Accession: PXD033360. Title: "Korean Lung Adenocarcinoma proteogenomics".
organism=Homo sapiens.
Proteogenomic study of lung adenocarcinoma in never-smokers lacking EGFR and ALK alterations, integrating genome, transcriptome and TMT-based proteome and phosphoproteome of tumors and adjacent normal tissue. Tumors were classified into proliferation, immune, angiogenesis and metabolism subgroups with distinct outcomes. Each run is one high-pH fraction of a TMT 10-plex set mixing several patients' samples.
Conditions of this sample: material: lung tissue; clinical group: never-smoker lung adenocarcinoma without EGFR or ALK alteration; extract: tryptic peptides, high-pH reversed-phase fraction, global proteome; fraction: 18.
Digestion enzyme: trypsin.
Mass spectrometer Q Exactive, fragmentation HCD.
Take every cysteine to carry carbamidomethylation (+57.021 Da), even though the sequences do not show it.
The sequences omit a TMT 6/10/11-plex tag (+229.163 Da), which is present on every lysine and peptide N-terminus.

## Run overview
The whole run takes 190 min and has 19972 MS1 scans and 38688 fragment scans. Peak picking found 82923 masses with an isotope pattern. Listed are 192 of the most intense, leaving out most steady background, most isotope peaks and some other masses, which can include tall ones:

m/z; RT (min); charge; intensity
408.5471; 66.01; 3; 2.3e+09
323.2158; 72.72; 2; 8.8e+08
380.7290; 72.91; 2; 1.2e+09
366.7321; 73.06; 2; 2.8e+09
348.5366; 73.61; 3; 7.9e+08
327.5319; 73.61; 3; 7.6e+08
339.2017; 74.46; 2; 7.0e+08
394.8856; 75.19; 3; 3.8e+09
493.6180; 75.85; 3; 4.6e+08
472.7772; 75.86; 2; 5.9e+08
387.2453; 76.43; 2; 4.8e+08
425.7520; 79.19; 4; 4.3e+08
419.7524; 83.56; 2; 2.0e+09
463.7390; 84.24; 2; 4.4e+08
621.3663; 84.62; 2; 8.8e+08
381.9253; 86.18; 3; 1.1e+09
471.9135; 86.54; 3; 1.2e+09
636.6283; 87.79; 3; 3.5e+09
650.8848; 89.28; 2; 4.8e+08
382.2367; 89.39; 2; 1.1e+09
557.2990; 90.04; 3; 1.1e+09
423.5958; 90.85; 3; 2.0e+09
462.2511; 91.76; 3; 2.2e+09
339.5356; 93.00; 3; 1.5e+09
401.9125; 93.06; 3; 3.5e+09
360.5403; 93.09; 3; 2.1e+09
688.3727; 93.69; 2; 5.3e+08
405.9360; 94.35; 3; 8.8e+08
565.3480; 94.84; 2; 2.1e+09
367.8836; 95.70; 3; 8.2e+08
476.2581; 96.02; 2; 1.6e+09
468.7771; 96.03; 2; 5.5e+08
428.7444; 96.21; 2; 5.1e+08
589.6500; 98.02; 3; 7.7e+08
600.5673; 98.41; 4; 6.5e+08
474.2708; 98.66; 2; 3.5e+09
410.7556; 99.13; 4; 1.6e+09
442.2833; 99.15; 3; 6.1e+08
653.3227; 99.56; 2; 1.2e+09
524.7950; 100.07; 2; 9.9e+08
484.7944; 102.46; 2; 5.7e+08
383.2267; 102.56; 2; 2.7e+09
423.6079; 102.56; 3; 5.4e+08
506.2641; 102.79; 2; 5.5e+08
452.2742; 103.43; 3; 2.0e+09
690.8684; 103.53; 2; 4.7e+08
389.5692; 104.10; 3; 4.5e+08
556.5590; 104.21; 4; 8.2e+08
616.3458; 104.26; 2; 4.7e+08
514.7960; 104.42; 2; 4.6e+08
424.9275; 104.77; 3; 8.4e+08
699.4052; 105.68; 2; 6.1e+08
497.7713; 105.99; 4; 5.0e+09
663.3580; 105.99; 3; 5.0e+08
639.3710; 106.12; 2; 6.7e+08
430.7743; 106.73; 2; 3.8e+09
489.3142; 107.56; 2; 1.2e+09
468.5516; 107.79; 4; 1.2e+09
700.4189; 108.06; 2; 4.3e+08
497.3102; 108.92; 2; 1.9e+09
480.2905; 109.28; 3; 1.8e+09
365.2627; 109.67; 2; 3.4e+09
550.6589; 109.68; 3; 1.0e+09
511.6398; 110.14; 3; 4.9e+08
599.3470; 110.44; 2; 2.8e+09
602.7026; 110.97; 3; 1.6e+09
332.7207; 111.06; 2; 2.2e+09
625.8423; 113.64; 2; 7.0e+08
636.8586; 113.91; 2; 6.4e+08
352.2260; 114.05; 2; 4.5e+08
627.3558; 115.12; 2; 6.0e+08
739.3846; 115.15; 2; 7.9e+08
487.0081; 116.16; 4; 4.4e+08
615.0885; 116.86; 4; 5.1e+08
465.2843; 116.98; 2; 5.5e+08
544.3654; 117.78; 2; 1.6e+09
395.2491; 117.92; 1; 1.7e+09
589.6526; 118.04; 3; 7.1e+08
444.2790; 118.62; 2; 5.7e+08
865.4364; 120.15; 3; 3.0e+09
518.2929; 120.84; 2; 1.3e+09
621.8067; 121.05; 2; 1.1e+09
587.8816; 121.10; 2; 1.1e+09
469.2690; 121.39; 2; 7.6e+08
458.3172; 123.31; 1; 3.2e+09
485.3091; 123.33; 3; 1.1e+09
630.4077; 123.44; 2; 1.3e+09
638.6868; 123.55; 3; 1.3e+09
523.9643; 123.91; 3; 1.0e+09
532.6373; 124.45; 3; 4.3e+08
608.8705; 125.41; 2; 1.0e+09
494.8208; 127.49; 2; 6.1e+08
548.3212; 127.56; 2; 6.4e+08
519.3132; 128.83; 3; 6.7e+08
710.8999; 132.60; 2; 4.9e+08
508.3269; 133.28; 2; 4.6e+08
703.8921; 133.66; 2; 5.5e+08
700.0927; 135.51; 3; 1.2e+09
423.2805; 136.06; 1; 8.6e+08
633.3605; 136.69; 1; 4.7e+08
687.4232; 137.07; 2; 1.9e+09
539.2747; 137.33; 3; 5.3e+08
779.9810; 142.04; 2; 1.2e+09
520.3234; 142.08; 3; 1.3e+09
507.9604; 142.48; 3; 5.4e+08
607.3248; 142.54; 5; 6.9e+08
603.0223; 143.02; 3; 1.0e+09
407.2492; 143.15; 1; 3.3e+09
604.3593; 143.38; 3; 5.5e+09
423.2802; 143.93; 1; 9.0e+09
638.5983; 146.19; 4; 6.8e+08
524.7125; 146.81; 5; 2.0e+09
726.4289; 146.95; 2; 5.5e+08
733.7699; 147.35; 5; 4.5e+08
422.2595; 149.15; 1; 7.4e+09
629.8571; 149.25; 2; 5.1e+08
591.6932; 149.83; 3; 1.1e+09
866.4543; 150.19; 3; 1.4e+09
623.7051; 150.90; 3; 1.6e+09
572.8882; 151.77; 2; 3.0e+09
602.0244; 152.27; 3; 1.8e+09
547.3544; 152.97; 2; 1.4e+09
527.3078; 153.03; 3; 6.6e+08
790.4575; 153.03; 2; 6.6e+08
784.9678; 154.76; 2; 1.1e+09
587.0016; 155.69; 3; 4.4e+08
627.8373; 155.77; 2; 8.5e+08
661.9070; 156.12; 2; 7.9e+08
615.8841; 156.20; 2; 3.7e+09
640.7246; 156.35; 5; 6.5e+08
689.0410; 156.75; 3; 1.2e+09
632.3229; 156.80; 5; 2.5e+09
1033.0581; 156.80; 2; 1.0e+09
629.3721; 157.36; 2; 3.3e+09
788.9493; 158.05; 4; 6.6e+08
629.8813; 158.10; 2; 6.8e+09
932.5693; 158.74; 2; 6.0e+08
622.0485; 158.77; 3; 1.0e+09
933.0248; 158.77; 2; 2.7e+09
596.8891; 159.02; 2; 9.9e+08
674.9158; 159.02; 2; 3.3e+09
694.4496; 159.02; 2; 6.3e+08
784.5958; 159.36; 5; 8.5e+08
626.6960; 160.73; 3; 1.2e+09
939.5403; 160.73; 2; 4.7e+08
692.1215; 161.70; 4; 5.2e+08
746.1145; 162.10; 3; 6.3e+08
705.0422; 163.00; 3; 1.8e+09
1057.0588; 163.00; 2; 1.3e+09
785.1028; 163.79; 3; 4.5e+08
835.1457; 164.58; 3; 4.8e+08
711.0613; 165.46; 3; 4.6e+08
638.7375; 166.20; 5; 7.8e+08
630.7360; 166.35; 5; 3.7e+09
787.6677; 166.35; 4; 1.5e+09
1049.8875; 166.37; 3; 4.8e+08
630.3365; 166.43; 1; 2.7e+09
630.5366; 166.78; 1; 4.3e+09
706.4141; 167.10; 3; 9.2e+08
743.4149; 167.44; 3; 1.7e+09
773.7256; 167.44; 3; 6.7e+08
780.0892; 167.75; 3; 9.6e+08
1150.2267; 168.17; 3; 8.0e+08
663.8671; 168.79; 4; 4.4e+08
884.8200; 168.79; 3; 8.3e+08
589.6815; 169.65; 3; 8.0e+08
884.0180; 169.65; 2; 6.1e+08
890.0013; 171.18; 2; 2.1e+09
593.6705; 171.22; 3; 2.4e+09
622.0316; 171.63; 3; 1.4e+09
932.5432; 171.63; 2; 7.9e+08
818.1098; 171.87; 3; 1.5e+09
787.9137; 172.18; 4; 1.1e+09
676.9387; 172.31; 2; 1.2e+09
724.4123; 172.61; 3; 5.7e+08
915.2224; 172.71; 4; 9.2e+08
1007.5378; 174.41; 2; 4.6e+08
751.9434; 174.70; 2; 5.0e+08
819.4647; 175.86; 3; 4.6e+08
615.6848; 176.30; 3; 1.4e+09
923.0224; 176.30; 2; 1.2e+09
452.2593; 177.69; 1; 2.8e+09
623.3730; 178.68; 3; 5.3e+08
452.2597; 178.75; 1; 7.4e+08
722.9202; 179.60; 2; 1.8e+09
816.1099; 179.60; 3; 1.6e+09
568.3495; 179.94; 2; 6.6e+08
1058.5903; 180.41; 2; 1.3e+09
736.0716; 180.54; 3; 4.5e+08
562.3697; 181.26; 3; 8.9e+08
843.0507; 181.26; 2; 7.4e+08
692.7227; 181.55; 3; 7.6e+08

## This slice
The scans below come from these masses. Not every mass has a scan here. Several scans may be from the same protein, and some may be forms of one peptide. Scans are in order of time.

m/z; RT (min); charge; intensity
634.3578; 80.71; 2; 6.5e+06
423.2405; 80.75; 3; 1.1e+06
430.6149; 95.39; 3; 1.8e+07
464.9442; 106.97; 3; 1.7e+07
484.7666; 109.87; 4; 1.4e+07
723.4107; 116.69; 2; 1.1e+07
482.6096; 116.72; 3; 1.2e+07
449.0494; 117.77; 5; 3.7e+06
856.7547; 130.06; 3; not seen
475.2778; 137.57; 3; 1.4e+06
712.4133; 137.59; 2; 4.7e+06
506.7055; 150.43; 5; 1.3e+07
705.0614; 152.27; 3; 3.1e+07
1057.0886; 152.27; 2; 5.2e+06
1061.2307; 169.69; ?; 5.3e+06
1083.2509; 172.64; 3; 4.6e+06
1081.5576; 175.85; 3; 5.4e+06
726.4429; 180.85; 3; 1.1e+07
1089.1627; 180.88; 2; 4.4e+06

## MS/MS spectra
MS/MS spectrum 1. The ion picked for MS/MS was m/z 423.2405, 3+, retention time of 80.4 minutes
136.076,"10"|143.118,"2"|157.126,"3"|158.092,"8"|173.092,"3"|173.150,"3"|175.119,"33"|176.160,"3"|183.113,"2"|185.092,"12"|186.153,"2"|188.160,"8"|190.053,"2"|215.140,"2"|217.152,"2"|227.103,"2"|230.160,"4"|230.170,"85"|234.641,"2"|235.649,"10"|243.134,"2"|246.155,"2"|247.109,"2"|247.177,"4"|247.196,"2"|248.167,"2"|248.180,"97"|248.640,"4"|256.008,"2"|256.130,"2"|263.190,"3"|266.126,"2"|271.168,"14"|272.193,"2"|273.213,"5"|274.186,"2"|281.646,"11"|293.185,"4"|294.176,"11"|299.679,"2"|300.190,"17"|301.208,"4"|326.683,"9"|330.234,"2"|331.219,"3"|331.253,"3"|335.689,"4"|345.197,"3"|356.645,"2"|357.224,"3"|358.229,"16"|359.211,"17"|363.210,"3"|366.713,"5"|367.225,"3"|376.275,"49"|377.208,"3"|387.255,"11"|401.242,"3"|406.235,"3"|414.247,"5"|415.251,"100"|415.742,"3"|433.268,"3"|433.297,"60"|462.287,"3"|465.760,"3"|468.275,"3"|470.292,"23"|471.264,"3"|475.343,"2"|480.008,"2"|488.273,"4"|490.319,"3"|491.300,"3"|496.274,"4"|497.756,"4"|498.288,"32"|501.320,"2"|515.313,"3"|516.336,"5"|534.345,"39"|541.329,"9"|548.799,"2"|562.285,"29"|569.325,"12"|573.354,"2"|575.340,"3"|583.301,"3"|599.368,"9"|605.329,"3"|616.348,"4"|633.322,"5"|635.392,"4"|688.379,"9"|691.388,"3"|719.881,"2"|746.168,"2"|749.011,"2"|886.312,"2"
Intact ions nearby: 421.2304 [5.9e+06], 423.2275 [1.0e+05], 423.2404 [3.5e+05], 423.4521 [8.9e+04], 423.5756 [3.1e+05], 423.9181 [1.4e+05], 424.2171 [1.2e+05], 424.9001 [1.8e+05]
Candidate: AGGM(ox)ATTGK - 0.99
Protein: Fructose-1,6-bisphosphatase 1 (FBP1, P09467)
Identified fragments:
217.152  y2^2
230.170  intact tag
273.213  a1
301.208  b1
330.234  a2
358.229  b2
376.275  y1
387.255  a3
415.251  b3
433.297  y2
498.288  b4-CH4SO
516.336  y3-H2O
534.345  y3
562.285  b4
569.325  b5-CH4SO
605.329  a5
633.322  b5
635.392  y4

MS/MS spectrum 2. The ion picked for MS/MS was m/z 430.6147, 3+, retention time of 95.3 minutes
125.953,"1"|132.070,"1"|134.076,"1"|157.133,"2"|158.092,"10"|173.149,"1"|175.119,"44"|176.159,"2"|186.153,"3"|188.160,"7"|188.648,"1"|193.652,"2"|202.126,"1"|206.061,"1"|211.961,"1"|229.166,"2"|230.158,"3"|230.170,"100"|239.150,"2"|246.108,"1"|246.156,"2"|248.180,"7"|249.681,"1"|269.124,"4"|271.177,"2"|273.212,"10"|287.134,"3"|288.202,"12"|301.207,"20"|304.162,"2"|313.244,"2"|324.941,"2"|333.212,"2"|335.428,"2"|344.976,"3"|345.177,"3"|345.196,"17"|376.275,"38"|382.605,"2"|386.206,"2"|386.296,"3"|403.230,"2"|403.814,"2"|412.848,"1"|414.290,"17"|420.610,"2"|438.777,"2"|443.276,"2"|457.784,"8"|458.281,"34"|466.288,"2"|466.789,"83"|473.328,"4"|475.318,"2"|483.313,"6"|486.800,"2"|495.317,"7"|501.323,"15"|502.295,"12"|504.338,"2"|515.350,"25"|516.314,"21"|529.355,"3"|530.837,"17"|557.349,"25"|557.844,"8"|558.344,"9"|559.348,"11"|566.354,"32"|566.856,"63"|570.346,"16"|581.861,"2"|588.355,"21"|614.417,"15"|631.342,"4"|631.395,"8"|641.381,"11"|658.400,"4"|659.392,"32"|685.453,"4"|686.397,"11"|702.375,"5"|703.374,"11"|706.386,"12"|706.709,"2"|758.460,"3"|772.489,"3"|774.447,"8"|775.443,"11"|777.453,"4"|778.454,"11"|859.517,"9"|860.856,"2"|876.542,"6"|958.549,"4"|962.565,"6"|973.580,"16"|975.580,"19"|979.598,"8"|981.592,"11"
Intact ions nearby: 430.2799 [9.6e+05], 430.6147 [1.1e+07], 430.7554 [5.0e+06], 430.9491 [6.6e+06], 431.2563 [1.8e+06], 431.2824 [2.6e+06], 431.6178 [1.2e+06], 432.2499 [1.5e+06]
Candidate: AISSAVRK - 0.99
Protein: Fructose-1,6-bisphosphatase 1 (FBP1, P09467) (or a close relative)
Identified fragments:
230.170  intact tag
246.108  internal-SSA
273.212  a1
301.207  b1
345.177  internal-SSAV
376.275  y1
386.296  a2
414.290  b2
438.777  y6^2
457.784  b7^2
473.328  a3
483.313  b3-H2O
486.800  y7-NH3^2
495.317  y7^2
501.323  b3
515.350  y2-NH3
570.346  b4-H2O
588.355  b4
614.417  y3-NH3
631.395  a5
641.381  b5-H2O
659.392  b5
685.453  y4-NH3
758.460  b6
772.489  y5-NH3
859.517  y6-NH3
876.542  y6

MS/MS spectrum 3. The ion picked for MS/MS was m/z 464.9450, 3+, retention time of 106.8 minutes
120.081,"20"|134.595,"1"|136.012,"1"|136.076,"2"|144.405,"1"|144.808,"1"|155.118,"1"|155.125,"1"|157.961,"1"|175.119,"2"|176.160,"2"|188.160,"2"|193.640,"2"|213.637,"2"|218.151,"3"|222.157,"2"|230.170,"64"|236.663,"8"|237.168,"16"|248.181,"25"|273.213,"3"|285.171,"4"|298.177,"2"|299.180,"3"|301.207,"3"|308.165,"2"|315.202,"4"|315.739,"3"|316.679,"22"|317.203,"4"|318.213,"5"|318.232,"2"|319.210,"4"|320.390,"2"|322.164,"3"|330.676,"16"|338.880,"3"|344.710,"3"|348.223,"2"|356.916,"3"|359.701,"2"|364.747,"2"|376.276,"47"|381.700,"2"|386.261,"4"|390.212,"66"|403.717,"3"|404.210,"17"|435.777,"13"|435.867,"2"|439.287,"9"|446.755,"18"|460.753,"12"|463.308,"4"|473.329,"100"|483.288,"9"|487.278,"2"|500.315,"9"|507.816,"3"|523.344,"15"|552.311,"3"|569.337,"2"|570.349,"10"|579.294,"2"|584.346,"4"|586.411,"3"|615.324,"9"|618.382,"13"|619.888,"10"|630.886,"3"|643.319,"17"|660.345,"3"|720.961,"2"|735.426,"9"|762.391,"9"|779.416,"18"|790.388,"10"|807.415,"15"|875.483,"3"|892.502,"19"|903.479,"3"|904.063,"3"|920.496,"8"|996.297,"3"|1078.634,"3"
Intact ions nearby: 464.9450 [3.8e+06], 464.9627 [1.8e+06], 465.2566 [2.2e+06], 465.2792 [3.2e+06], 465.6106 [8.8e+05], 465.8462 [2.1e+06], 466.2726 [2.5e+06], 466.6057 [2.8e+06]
Candidate: RNCFIPK - 0.99
Protein: Dihydropyrimidine dehydrogenase [NADP(+)] (DPYD, Q12882)
Identified fragments:
120.081  imm. F
193.640  b1^2
230.170  intact tag
237.168  y2^2
322.164  b3-NH3^2
330.676  b3^2
376.276  y1
404.210  b4^2
460.753  b5^2
473.329  y2
483.288  b2-NH3
500.315  b2
586.411  y3
643.319  b3-NH3
660.345  b3
779.416  a4
790.388  b4-NH3
807.415  b4
892.502  a5
903.479  b5-NH3
920.496  b5

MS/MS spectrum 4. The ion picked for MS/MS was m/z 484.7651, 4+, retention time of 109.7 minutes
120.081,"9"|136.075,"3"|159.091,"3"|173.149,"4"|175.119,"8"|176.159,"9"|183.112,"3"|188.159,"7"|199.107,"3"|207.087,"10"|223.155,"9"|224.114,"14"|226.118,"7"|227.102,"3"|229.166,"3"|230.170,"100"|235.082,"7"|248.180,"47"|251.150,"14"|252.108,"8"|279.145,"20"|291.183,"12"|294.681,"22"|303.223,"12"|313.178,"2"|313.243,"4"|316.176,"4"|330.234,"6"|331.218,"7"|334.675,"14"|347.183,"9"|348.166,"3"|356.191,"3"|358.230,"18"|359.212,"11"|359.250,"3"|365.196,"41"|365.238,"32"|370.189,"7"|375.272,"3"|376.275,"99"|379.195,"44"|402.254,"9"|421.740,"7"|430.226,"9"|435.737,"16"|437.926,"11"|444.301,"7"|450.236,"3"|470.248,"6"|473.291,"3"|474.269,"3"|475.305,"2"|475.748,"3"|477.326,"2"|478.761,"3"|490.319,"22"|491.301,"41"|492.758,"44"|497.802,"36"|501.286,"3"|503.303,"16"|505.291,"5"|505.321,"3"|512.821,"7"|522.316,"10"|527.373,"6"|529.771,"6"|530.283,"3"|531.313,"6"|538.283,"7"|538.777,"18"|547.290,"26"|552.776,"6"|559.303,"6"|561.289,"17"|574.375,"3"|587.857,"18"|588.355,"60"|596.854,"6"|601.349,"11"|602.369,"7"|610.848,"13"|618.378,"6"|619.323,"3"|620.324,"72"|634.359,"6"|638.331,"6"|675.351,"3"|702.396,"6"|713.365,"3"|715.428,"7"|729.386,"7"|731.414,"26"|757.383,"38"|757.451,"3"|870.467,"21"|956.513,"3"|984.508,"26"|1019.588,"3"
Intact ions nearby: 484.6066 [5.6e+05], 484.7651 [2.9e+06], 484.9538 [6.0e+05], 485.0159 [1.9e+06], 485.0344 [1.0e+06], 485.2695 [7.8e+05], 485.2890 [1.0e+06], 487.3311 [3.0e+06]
Candidate: QFDHLNHLNPDK - 0.99
Protein: Nucleobindin-2 (NUCB2, P80303)
Identified fragments:
120.081  imm. F
223.155  internal-HL-CO
224.114  internal-NH-CO
230.170  intact tag
251.150  internal-HL
252.108  internal-NH
294.681  y3^2
330.234  a1
358.230  b1
359.250  y1-NH3
370.189  b4-H2O^2
376.275  y1
379.195  b4^2
435.737  b5^2
450.236  b9^3
473.291  y2-H2O
491.301  y2
492.758  b6^2
505.291  b2
552.776  b7-NH3^2
561.289  b7^2
588.355  y3
620.324  b3
702.396  y4
729.386  a4
757.383  b4
870.467  b5
956.513  a6
984.508  b6

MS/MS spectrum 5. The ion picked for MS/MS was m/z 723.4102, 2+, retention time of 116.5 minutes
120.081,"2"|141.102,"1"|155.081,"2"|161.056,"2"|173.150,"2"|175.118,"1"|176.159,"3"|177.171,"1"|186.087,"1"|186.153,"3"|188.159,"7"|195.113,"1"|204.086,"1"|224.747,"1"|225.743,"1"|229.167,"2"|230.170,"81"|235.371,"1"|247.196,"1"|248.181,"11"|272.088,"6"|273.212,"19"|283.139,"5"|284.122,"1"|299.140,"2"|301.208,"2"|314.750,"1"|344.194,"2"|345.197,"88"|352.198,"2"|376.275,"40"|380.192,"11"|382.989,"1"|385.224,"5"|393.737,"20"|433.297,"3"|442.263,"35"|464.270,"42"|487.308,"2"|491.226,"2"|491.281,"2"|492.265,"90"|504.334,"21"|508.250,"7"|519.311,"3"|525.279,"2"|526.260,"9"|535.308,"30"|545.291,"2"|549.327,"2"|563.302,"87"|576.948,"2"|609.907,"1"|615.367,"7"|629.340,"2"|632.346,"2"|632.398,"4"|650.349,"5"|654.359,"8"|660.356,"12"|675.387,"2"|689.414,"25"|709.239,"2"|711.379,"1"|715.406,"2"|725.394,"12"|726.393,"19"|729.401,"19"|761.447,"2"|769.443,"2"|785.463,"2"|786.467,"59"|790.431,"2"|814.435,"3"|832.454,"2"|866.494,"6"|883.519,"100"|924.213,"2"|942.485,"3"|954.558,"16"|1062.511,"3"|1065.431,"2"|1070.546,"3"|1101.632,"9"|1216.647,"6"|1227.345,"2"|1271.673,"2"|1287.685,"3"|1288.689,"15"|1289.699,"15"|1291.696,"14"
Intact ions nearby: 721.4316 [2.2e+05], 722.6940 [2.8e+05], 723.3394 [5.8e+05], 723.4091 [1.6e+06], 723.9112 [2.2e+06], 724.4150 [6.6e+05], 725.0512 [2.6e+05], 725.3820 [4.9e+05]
Candidate: DFAPPGQQK - 0.99
Protein: Voltage-gated monoatomic cation channel TMEM109 (TMEM109, Q9BVC6)
Identified fragments:
120.081  imm. F
155.081  internal-PG
186.087  internal-GQ
195.113  internal-PP
230.170  intact tag
283.139  internal-PGQ
345.197  b1
376.275  y1
380.192  internal-PPGQ
385.224  y5-NH3^2
393.737  y5^2
442.263  y6^2
464.270  a2
487.308  y2-NH3
492.265  b2
504.334  y2
508.250  internal-PPGQQ
535.308  a3
545.291  b3-H2O
563.302  b3
615.367  y3-NH3
632.398  y3
660.356  b4
689.414  y4
769.443  y5-NH3
786.467  y5
814.435  b6
866.494  y6-NH3
883.519  y6
942.485  b7
954.558  y7
1070.546  b8
1101.632  y8

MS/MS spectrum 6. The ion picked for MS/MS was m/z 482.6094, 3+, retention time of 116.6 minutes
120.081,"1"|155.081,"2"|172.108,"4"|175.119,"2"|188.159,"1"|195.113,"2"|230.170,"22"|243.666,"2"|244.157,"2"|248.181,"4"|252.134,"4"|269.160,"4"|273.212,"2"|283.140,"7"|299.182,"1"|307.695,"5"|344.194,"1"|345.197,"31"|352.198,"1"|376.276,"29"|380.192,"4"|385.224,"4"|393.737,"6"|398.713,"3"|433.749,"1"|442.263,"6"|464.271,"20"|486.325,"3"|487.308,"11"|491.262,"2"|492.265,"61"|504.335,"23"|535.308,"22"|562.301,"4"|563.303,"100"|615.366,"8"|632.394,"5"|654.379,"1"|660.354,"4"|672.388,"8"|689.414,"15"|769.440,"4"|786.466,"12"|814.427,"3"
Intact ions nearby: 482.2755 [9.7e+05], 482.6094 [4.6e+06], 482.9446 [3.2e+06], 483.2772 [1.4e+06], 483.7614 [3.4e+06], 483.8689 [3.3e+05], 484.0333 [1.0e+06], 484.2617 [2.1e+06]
The same neutral mass as scan 5, in a different charge state and at about the same time. Recurring here: that scan's b6, y1, y2, y3, y4, y5, y5^2 and y6^2.
Candidate: DFAPPGQQK - 0.99
Protein: Voltage-gated monoatomic cation channel TMEM109 (TMEM109, Q9BVC6)
Identified fragments:
120.081  imm. F
155.081  internal-PG
195.113  internal-PP
230.170  intact tag
244.157  y2-NH3^2
252.134  internal-PPG
283.140  internal-PGQ
345.197  b1
376.276  y1
380.192  internal-PPGQ
385.224  y5-NH3^2
393.737  y5^2
433.749  y6-NH3^2
442.263  y6^2
464.271  a2
486.325  y2-H2O
487.308  y2-NH3
492.265  b2
504.335  y2
535.308  a3
563.303  b3
615.366  y3-NH3
632.394  y3
660.354  b4
672.388  y4-NH3
689.414  y4
769.440  y5-NH3
786.466  y5
814.427  b6

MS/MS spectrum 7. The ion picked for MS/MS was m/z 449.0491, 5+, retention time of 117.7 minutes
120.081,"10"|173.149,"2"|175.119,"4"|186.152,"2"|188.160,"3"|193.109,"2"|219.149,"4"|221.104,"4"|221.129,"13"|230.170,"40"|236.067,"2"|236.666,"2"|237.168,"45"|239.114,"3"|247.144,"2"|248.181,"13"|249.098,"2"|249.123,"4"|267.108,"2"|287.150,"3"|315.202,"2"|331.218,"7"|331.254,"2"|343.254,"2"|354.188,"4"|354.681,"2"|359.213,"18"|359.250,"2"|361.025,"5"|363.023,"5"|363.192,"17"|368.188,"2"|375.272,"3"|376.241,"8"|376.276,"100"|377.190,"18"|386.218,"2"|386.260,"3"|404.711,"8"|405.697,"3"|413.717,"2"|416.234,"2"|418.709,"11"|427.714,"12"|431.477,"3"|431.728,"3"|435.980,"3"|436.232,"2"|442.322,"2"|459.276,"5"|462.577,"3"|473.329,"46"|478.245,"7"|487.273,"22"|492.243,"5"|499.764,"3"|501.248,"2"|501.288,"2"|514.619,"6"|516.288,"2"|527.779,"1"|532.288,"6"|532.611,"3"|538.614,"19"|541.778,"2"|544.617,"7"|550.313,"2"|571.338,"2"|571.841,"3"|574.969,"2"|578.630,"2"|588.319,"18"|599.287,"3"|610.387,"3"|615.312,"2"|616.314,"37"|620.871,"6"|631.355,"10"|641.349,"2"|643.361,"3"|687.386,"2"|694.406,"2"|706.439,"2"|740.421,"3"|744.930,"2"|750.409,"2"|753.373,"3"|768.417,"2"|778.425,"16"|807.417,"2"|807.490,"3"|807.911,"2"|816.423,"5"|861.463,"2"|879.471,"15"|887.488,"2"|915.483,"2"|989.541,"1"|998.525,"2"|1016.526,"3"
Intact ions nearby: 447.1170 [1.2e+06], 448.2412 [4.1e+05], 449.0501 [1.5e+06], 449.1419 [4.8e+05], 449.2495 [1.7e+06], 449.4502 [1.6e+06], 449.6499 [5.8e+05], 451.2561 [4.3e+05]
Candidate: EQEHTFVFRLDHPK - 0.99
Protein: Band 4.1-like protein 5 (EPB41L5, Q9HCM4)
Identified fragments:
120.081  imm. F
219.149  internal-FV-CO
221.104  internal-HT-H2O
221.129  internal-TF-CO
230.170  intact tag
237.168  y2^2
239.114  internal-HT
247.144  internal-FV
249.098  internal-EH-H2O
249.123  internal-TF
267.108  internal-EH
331.218  a1
359.213  b1
359.250  y1-NH3
368.188  b4-H2O^2
376.276  y1
377.190  b4^2
418.709  b5-H2O^2
427.714  b5^2
459.276  a2
473.329  y2
487.273  b2
492.243  b6-H2O^2
501.248  b6^2
532.288  internal-FRLD
541.778  b7-H2O^2
544.617  b11^3
550.313  internal-FVFR
571.338  y7^2
571.841  y7^2 13C
588.319  a3
599.287  b3-NH3
610.387  y3
615.312  b8-H2O^2
616.314  b3
620.871  y8^2
694.406  y9^2
744.930  y10^2
753.373  b4
807.417  b11-H2O^2
807.911  b11-NH3^2
816.423  b11^2

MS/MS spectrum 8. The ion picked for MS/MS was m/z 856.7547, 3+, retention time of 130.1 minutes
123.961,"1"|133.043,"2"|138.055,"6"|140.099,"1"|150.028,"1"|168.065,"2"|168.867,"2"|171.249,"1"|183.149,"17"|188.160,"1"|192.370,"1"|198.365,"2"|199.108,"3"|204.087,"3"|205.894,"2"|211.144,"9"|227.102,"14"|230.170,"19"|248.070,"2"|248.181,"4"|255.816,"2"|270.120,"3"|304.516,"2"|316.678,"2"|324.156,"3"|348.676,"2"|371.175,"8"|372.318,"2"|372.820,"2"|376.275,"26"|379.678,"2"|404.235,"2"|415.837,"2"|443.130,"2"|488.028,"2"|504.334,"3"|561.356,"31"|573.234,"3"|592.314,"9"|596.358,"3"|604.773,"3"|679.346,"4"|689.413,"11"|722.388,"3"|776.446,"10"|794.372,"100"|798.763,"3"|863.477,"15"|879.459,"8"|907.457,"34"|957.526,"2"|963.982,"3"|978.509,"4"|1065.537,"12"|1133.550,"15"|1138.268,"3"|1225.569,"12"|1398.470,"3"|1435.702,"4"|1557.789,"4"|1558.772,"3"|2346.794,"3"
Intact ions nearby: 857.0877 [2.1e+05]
Candidate: SSSTSDIPEPLCSDSSQGQK - 0.99
Protein: Ral GTPase-activating protein subunit alpha-2 (RALGAPA2, Q2PPJ7)
Identified fragments:
133.043  imm. C(cam)
183.149  internal-IP-CO
199.108  internal-PE-CO
211.144  internal-IP
227.102  internal-PE
230.170  intact tag
248.070  internal-CS
324.156  internal-PEP
371.175  internal-PLC
376.275  y1
404.235  b2
504.334  y2
561.356  y3
573.234  internal-PLCSD
592.314  b4
604.773  y9-NH3^2
679.346  b5
689.413  y4
776.446  y5
794.372  b6
863.477  y6
879.459  a7
907.457  b7
978.509  y7
1065.537  y8
1133.550  b9
1225.569  y9
1435.702  y11

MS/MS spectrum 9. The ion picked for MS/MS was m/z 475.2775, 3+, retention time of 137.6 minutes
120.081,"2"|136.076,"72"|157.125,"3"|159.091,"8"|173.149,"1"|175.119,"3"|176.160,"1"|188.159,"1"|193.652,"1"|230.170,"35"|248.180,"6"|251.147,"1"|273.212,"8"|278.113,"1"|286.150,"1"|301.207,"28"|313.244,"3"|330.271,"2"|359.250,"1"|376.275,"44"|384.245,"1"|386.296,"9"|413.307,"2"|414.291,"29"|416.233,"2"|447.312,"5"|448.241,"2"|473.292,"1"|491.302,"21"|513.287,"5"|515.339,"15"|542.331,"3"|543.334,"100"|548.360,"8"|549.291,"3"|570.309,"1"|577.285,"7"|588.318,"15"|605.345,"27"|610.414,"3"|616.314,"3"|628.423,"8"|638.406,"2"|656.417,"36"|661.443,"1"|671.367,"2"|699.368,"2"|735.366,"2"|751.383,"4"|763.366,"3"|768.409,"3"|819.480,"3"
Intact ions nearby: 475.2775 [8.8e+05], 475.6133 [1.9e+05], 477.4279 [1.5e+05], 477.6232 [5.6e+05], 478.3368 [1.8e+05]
Candidate: AIELYNDK - 0.99
Protein: Ubiquitin thioesterase otulin (OTULIN, Q96BN8)
Identified fragments:
136.076  imm. Y
230.170  intact tag
273.212  a1
278.113  internal-YN
301.207  b1
359.250  y1-NH3
376.275  y1
386.296  a2
414.291  b2
473.292  y2-H2O
491.302  y2
515.339  a3
543.334  b3
588.318  y3-NH3
605.345  y3
628.423  a4
638.406  b4-H2O
656.417  b4
751.383  y4-NH3
768.409  y4
819.480  b5

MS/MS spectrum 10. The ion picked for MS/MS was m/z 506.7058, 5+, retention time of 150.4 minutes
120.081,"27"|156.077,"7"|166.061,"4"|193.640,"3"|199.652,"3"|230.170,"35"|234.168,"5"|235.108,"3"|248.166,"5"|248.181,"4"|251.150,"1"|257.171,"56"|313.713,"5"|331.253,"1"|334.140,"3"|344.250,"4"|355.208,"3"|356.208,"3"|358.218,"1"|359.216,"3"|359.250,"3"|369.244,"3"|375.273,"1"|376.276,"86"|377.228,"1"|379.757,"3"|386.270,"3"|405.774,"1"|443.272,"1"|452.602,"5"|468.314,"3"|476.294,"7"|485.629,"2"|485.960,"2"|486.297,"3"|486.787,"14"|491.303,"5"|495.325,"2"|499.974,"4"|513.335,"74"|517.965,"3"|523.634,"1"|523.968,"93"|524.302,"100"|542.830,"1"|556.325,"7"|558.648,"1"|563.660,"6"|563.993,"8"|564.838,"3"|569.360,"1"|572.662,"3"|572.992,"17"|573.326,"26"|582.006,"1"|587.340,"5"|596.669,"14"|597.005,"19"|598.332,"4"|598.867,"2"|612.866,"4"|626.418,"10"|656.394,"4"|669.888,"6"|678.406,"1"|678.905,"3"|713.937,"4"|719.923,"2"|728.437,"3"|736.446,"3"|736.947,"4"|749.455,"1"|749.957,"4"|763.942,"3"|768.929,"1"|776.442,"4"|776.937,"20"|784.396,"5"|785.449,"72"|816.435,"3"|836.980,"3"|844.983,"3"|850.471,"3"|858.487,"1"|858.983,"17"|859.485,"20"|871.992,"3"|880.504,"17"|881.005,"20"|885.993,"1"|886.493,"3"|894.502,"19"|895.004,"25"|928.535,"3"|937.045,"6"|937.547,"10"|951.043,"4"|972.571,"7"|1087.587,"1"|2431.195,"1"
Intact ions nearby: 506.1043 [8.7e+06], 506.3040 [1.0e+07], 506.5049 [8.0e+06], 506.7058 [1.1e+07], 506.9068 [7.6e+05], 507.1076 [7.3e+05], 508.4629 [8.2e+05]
Candidate: no peptide assigned

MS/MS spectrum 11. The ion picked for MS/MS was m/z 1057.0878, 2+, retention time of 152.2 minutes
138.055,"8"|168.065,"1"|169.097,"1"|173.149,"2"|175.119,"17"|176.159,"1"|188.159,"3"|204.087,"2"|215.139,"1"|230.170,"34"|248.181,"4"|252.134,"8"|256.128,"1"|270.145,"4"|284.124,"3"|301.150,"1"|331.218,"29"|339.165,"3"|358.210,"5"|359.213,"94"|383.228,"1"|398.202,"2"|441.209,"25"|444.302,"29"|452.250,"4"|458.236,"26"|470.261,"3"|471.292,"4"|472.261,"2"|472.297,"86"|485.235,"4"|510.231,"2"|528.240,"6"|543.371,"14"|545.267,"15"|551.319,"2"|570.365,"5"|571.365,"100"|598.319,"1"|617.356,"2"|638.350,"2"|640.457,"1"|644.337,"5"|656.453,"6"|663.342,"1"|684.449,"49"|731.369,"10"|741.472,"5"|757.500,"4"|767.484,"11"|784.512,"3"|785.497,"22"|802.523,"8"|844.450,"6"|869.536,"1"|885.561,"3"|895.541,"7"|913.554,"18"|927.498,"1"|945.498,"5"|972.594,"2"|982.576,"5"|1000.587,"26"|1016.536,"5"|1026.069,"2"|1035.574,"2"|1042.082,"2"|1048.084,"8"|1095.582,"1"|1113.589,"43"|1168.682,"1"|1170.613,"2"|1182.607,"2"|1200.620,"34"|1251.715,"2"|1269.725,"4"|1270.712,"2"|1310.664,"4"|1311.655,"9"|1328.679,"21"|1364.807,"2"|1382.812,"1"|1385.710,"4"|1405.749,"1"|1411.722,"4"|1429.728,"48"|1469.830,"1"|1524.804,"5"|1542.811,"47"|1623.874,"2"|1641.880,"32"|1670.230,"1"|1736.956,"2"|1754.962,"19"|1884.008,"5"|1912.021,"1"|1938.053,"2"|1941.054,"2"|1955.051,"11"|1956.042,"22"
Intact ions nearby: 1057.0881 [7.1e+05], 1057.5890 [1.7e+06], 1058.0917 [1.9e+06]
Candidate: EIVLTQSPGTLSLSPGER - 0.99
Protein: Immunoglobulin kappa variable 3-20 (IGKV3-20, P01619)
Identified fragments:
175.119  y1
215.139  internal-LT
230.170  intact tag
256.128  internal-PGT
284.124  internal-PGE
331.218  a1
359.213  b1
441.209  y4-NH3
444.302  a2
458.236  y4
472.297  b2
528.240  y5-NH3
543.371  a3
545.267  y5
571.365  b3
656.453  a4
684.449  b4
757.500  a5
767.484  b5-H2O
785.497  b5
885.561  a6
895.541  b6-H2O
913.554  b6
972.594  a7
982.576  b7-H2O
1000.587  b7
1016.536  y10
1048.084  precursor-H2O^2
1095.582  y11-H2O
1113.589  y11
1182.607  y12-H2O
1200.620  y12
1310.664  y13-H2O
1311.655  y13-NH3
1328.679  y13
1411.722  y14-H2O
1429.728  y14
1524.804  y15-H2O
1542.811  y15
1623.874  y16-H2O
1641.880  y16
1736.956  y17-H2O
1754.962  y17

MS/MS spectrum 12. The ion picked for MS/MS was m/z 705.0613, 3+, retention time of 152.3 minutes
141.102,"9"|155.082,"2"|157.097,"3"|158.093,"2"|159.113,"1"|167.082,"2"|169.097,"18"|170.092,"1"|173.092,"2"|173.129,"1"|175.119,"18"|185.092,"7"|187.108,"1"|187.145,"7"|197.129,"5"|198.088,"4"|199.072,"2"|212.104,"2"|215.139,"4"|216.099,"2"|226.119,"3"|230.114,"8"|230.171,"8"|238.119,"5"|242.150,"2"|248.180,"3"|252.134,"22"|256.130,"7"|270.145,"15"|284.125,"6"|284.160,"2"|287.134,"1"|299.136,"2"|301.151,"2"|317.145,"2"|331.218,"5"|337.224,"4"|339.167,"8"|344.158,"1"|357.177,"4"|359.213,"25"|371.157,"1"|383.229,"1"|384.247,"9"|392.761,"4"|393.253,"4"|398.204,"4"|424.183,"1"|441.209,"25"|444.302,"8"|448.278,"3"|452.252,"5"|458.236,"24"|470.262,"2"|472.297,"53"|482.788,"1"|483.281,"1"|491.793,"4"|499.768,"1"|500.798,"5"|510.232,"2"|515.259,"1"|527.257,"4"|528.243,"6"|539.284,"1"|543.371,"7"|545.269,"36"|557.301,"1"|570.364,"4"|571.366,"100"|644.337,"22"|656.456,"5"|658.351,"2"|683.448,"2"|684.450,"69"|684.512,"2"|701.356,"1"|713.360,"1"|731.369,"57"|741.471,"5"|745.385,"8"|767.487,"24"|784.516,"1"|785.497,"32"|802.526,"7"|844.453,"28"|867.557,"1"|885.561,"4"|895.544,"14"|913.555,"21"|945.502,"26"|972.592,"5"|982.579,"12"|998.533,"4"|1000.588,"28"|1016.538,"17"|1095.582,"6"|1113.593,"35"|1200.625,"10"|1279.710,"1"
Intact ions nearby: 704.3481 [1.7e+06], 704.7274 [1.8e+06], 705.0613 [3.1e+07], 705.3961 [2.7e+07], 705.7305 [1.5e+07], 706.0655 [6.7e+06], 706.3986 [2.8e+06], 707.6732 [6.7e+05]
Same neutral mass as scan 11, in a different charge state and at about the same time. Recurring here: scan 11's b6, b7, y1, y4, y5, y10, y11 and y12.
Candidate: EIVLTQSPGTLSLSPGER - 0.99
Protein: Immunoglobulin kappa variable 3-20 (IGKV3-20, P01619)
Identified fragments:
155.082  internal-PG
157.097  internal-SP-CO
158.093  y1-NH3
167.082  internal-SP-H2O
175.119  y1
185.092  internal-SP
187.145  internal-LT-CO
197.129  internal-LT-H2O
198.088  internal-QS-H2O
212.104  internal-TQ-H2O
215.139  internal-LT
216.099  internal-QS
230.114  internal-TQ
230.171  intact tag
238.119  internal-PGT-H2O
256.130  internal-PGT
284.125  internal-PGE
287.134  y2-NH3
299.136  internal-TQS-H2O
317.145  internal-TQS
331.218  a1
344.158  y3-NH3
359.213  b1
371.157  internal-SPGE
441.209  y4-NH3
444.302  a2
458.236  y4
472.297  b2
499.768  y10-H2O^2
527.257  y5-H2O
528.243  y5-NH3
543.371  a3
545.269  y5
557.301  y11^2
571.366  b3
656.456  a4
658.351  y6
684.450  b4
745.385  y7
767.487  b5-H2O
785.497  b5
885.561  a6
895.544  b6-H2O
913.555  b6
972.592  a7
982.579  b7-H2O
998.533  y10-H2O
1000.588  b7
1016.538  y10
1095.582  y11-H2O
1113.593  y11
1200.625  y12

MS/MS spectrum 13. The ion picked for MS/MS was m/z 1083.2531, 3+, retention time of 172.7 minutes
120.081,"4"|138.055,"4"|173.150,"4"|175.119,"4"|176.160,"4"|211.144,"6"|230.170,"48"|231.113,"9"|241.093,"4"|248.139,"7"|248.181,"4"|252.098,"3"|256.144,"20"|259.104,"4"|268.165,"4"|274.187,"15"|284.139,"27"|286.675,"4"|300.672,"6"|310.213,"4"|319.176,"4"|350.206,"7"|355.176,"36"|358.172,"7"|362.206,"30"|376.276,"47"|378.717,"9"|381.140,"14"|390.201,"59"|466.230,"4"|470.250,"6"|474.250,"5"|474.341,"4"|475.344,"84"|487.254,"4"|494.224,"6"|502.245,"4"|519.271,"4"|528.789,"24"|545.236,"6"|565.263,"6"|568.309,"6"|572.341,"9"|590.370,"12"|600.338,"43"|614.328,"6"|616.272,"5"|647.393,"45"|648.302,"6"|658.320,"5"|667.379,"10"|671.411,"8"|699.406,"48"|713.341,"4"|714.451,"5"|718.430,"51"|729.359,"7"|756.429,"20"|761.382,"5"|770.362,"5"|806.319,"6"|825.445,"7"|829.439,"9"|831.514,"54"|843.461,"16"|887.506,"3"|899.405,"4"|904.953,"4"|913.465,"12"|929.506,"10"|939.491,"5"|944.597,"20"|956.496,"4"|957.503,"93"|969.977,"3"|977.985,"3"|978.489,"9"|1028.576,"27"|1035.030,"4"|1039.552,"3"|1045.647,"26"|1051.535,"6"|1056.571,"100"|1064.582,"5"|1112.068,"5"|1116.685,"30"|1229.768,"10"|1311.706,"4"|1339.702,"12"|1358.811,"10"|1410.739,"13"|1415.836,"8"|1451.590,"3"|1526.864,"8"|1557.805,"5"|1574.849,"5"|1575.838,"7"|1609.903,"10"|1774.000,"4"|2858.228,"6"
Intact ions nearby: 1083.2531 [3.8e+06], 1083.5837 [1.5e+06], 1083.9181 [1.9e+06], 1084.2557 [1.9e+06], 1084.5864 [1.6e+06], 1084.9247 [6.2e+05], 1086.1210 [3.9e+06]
Candidate: CPLVGSNVPWAFM(ox)QGEIATILAGDVK - 0.90
Protein: Interferon regulatory factor 2-binding protein 2 (IRF2BP2, Q7Z5L9) (or a close relative)
Identified fragments:
120.081  imm. F
211.144  internal-PL
230.170  intact tag
241.093  internal-GSN-H2O
256.144  internal-PW-CO
259.104  internal-GSN
284.139  internal-PW
310.213  internal-PLV
355.176  internal-PWA
358.172  internal-VGSN
362.206  a1
376.276  y1
390.201  b1
475.344  y2
487.254  b2
502.245  internal-PWAF
568.309  internal-PLVGSN
572.341  a3
590.370  y3
600.338  b3
647.393  y4
671.411  a4
699.406  b4
718.430  y5
756.429  b5
825.445  b6-H2O
831.514  y6
843.461  b6
929.506  a7
939.491  b7-H2O
944.597  y7
957.503  b7
1028.576  a8
1039.552  b8-NH3
1045.647  y8
1056.571  b8
1116.685  y9
1229.768  y10
1311.706  a10
1339.702  b10
1358.811  y11
1410.739  b11
1415.836  y12
1526.864  y13-NH3
1557.805  b12
1774.000  y15-CH4SO

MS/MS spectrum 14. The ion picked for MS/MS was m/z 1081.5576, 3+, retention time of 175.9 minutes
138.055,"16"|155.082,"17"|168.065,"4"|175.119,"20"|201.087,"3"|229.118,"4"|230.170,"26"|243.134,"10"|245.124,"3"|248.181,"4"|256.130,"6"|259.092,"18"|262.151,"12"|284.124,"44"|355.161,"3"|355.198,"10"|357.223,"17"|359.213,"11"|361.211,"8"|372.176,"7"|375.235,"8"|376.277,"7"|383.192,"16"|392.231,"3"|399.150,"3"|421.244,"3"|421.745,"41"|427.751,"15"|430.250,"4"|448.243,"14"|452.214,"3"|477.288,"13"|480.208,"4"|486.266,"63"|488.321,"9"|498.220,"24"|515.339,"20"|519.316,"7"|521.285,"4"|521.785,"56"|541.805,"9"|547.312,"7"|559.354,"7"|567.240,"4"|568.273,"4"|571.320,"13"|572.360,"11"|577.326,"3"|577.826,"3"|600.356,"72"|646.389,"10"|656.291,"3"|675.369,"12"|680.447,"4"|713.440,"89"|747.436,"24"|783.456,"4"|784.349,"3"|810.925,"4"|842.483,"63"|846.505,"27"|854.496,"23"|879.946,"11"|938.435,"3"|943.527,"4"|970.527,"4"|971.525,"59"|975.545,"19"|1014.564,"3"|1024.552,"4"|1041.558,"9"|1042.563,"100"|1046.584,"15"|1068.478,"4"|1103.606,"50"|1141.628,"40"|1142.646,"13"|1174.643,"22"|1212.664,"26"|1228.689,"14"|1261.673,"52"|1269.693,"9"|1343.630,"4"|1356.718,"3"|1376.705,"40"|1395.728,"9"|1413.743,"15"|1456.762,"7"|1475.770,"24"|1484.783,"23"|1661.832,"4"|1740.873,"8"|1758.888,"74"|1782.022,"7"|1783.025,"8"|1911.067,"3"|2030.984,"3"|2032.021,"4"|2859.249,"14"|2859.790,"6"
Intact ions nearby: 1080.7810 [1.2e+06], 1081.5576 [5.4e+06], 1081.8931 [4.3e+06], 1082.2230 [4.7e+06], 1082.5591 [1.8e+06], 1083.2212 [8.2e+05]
Candidate: EAGLLEEAVAGSGAPGEVDSAGAEVTSALLSR - 0.99
Protein: Transcription initiation factor TFIID subunit 5 (TAF5, Q15542)
Identified fragments:
155.082  internal-PG
175.119  y1
201.087  internal-EA
229.118  internal-EV
230.170  intact tag
243.134  internal-LE
245.124  y2-NH3
259.092  internal-EE
262.151  y2
284.124  internal-PGE
355.161  internal-APGE
357.223  y3-H2O
359.213  b1
372.176  internal-LEE
375.235  y3
383.192  internal-PGEV
430.250  b2
488.321  y4
498.220  internal-PGEVD
559.354  y5
572.360  a4
600.356  b4
646.389  y6
713.440  b5
747.436  y7
842.483  b6
846.505  y8
879.946  y18^2
943.527  a7
971.525  b7
975.545  y9
1014.564  a8
1024.552  b8-H2O
1042.563  b8
1046.584  y10
1103.606  y11
1141.628  b9
1174.643  y12
1212.664  b10
1261.673  y13
1269.693  b11
1356.718  b12
1376.705  y14
1395.728  b13-H2O
1413.743  b13
1475.770  y15
1484.783  b14
1661.832  y17
1740.873  y18-H2O
1758.888  y18
2030.984  y22

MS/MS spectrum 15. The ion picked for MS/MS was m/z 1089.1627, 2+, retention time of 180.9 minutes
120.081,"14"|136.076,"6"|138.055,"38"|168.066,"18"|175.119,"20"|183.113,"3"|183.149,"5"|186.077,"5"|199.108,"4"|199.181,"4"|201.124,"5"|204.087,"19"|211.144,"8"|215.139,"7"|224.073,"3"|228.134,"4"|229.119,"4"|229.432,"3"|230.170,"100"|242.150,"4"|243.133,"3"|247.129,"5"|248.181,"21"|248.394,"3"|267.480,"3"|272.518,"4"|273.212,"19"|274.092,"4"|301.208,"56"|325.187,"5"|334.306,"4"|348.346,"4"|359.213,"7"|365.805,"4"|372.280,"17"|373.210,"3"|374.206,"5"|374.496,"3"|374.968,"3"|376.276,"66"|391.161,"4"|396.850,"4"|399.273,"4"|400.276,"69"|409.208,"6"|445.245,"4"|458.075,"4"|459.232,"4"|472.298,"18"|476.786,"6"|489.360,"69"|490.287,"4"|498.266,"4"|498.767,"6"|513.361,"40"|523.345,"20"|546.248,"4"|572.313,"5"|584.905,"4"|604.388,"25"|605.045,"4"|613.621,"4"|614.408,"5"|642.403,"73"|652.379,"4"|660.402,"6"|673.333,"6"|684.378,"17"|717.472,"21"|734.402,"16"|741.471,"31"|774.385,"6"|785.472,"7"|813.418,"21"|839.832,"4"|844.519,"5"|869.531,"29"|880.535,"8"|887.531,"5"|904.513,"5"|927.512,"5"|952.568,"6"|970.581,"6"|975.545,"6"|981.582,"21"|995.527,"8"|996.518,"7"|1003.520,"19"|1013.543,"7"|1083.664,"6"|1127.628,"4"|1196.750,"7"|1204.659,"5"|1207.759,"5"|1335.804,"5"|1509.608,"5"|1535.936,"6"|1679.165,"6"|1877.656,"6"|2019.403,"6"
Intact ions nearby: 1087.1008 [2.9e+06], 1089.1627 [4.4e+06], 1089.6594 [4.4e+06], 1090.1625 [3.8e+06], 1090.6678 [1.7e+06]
Candidate: AVIEVQTLITYIDLK - 0.99
Protein: BAG family molecular chaperone regulator 5 (BAG5, Q9UL15)
Identified fragments:
136.076  imm. Y
201.124  internal-EV-CO
215.139  internal-TL
228.134  internal-VQ
229.119  internal-EV
230.170  intact tag
243.133  internal-IE
273.212  a1
301.208  b1
372.280  a2
376.276  y1
400.276  b2
489.360  y2
513.361  b3
604.388  y3
614.408  a4
642.403  b4
717.472  y4
741.471  b5
869.531  b6
880.535  y5
952.568  b7-H2O
970.581  b7
981.582  y6
1083.664  b8
1196.750  b9
1207.759  y8
1535.936  y11

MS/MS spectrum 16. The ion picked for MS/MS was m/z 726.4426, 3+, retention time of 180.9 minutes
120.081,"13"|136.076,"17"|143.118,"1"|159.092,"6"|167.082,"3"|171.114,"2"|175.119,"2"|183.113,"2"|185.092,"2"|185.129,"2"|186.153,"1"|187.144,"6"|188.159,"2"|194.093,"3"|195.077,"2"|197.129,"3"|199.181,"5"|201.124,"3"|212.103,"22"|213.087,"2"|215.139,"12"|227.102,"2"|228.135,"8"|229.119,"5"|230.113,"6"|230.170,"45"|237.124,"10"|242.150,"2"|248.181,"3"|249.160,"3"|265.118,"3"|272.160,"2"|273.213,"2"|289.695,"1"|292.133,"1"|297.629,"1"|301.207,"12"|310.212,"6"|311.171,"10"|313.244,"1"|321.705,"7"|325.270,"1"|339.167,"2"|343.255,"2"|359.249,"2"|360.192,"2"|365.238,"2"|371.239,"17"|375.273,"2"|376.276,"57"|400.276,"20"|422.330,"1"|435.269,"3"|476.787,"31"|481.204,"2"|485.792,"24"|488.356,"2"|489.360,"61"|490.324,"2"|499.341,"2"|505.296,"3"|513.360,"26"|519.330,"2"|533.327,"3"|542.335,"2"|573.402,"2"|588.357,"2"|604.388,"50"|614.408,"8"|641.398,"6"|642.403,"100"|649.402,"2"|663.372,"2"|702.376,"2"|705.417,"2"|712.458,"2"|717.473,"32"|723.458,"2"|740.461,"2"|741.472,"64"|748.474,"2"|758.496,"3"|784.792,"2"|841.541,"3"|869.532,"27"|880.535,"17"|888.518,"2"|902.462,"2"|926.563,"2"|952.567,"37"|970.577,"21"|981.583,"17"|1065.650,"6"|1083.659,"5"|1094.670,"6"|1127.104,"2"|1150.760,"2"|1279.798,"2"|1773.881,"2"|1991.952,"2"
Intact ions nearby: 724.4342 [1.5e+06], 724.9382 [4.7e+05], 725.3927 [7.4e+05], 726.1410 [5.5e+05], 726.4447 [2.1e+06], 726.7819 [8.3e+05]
Same neutral mass as scan 15, in a different charge state and at about the same time. The peaks in common include scan 15's b7, b8, y1, y2, y3, y4, y5 and y6.
Candidate: AVIEVQTLITYIDLK - 0.99
Protein: BAG family molecular chaperone regulator 5 (BAG5, Q9UL15)
Identified fragments:
136.076  imm. Y
187.144  internal-TL-CO
197.129  internal-TL-H2O
201.124  internal-EV-CO
212.103  internal-QT-H2O
215.139  internal-TL
228.135  internal-VQ
229.119  internal-EV
230.113  internal-QT
230.170  intact tag
237.124  internal-TY-CO
265.118  internal-TY
273.213  a1
301.207  b1
359.249  y1-NH3
376.276  y1
400.276  b2
489.360  y2
513.360  b3
604.388  y3
614.408  a4
642.403  b4
717.473  y4
723.458  b5-H2O
741.472  b5
841.541  a6
869.532  b6
880.535  y5
952.567  b7-H2O
970.577  b7
981.583  y6
1065.650  b8-H2O
1083.659  b8
1094.670  y7

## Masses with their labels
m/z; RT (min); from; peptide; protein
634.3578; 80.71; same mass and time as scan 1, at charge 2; AGGM(ox)ATTGK; FBP1
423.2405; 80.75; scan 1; AGGM(ox)ATTGK; FBP1
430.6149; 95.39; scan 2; AISSAVRK; FBP1 (or a close relative)
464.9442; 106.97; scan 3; RNCFIPK; DPYD
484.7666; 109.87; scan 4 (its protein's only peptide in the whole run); QFDHLNHLNPDK; NUCB2 (rests on one peptide)
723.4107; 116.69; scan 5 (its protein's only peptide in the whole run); DFAPPGQQK; TMEM109 (rests on one peptide)
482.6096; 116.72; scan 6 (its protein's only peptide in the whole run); DFAPPGQQK; TMEM109 (rests on one peptide)
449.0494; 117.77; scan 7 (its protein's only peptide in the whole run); EQEHTFVFRLDHPK; EPB41L5 (rests on one peptide)
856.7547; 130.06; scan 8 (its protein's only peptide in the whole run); SSSTSDIPEPLCSDSSQGQK; RALGAPA2 (rests on one peptide)
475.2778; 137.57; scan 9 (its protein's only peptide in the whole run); AIELYNDK; OTULIN (rests on one peptide)
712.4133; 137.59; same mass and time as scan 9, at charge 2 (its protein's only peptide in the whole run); AIELYNDK; OTULIN (rests on one peptide)
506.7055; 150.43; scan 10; not assigned; -
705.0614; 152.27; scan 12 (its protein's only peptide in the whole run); EIVLTQSPGTLSLSPGER; IGKV3-20 (rests on one peptide)
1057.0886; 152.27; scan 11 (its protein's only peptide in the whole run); EIVLTQSPGTLSLSPGER; IGKV3-20 (rests on one peptide)
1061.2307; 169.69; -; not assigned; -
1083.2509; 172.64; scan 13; CPLVGSNVPWAFM(ox)QGEIATILAGDVK; IRF2BP2 (or a close relative)
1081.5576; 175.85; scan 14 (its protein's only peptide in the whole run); EAGLLEEAVAGSGAPGEVDSAGAEVTSALLSR; TAF5 (rests on one peptide)
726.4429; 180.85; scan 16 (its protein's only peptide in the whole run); AVIEVQTLITYIDLK; BAG5 (rests on one peptide)
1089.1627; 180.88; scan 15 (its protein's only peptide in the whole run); AVIEVQTLITYIDLK; BAG5 (rests on one peptide)

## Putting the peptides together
- Scans 1 and 2: 2 peptides of Fructose-1,6-bisphosphatase 1 (FBP1, P09467). These scans cover residues 44-51 and 292-300 of its 338 residues. 1 of the peptides could also come from a close relative.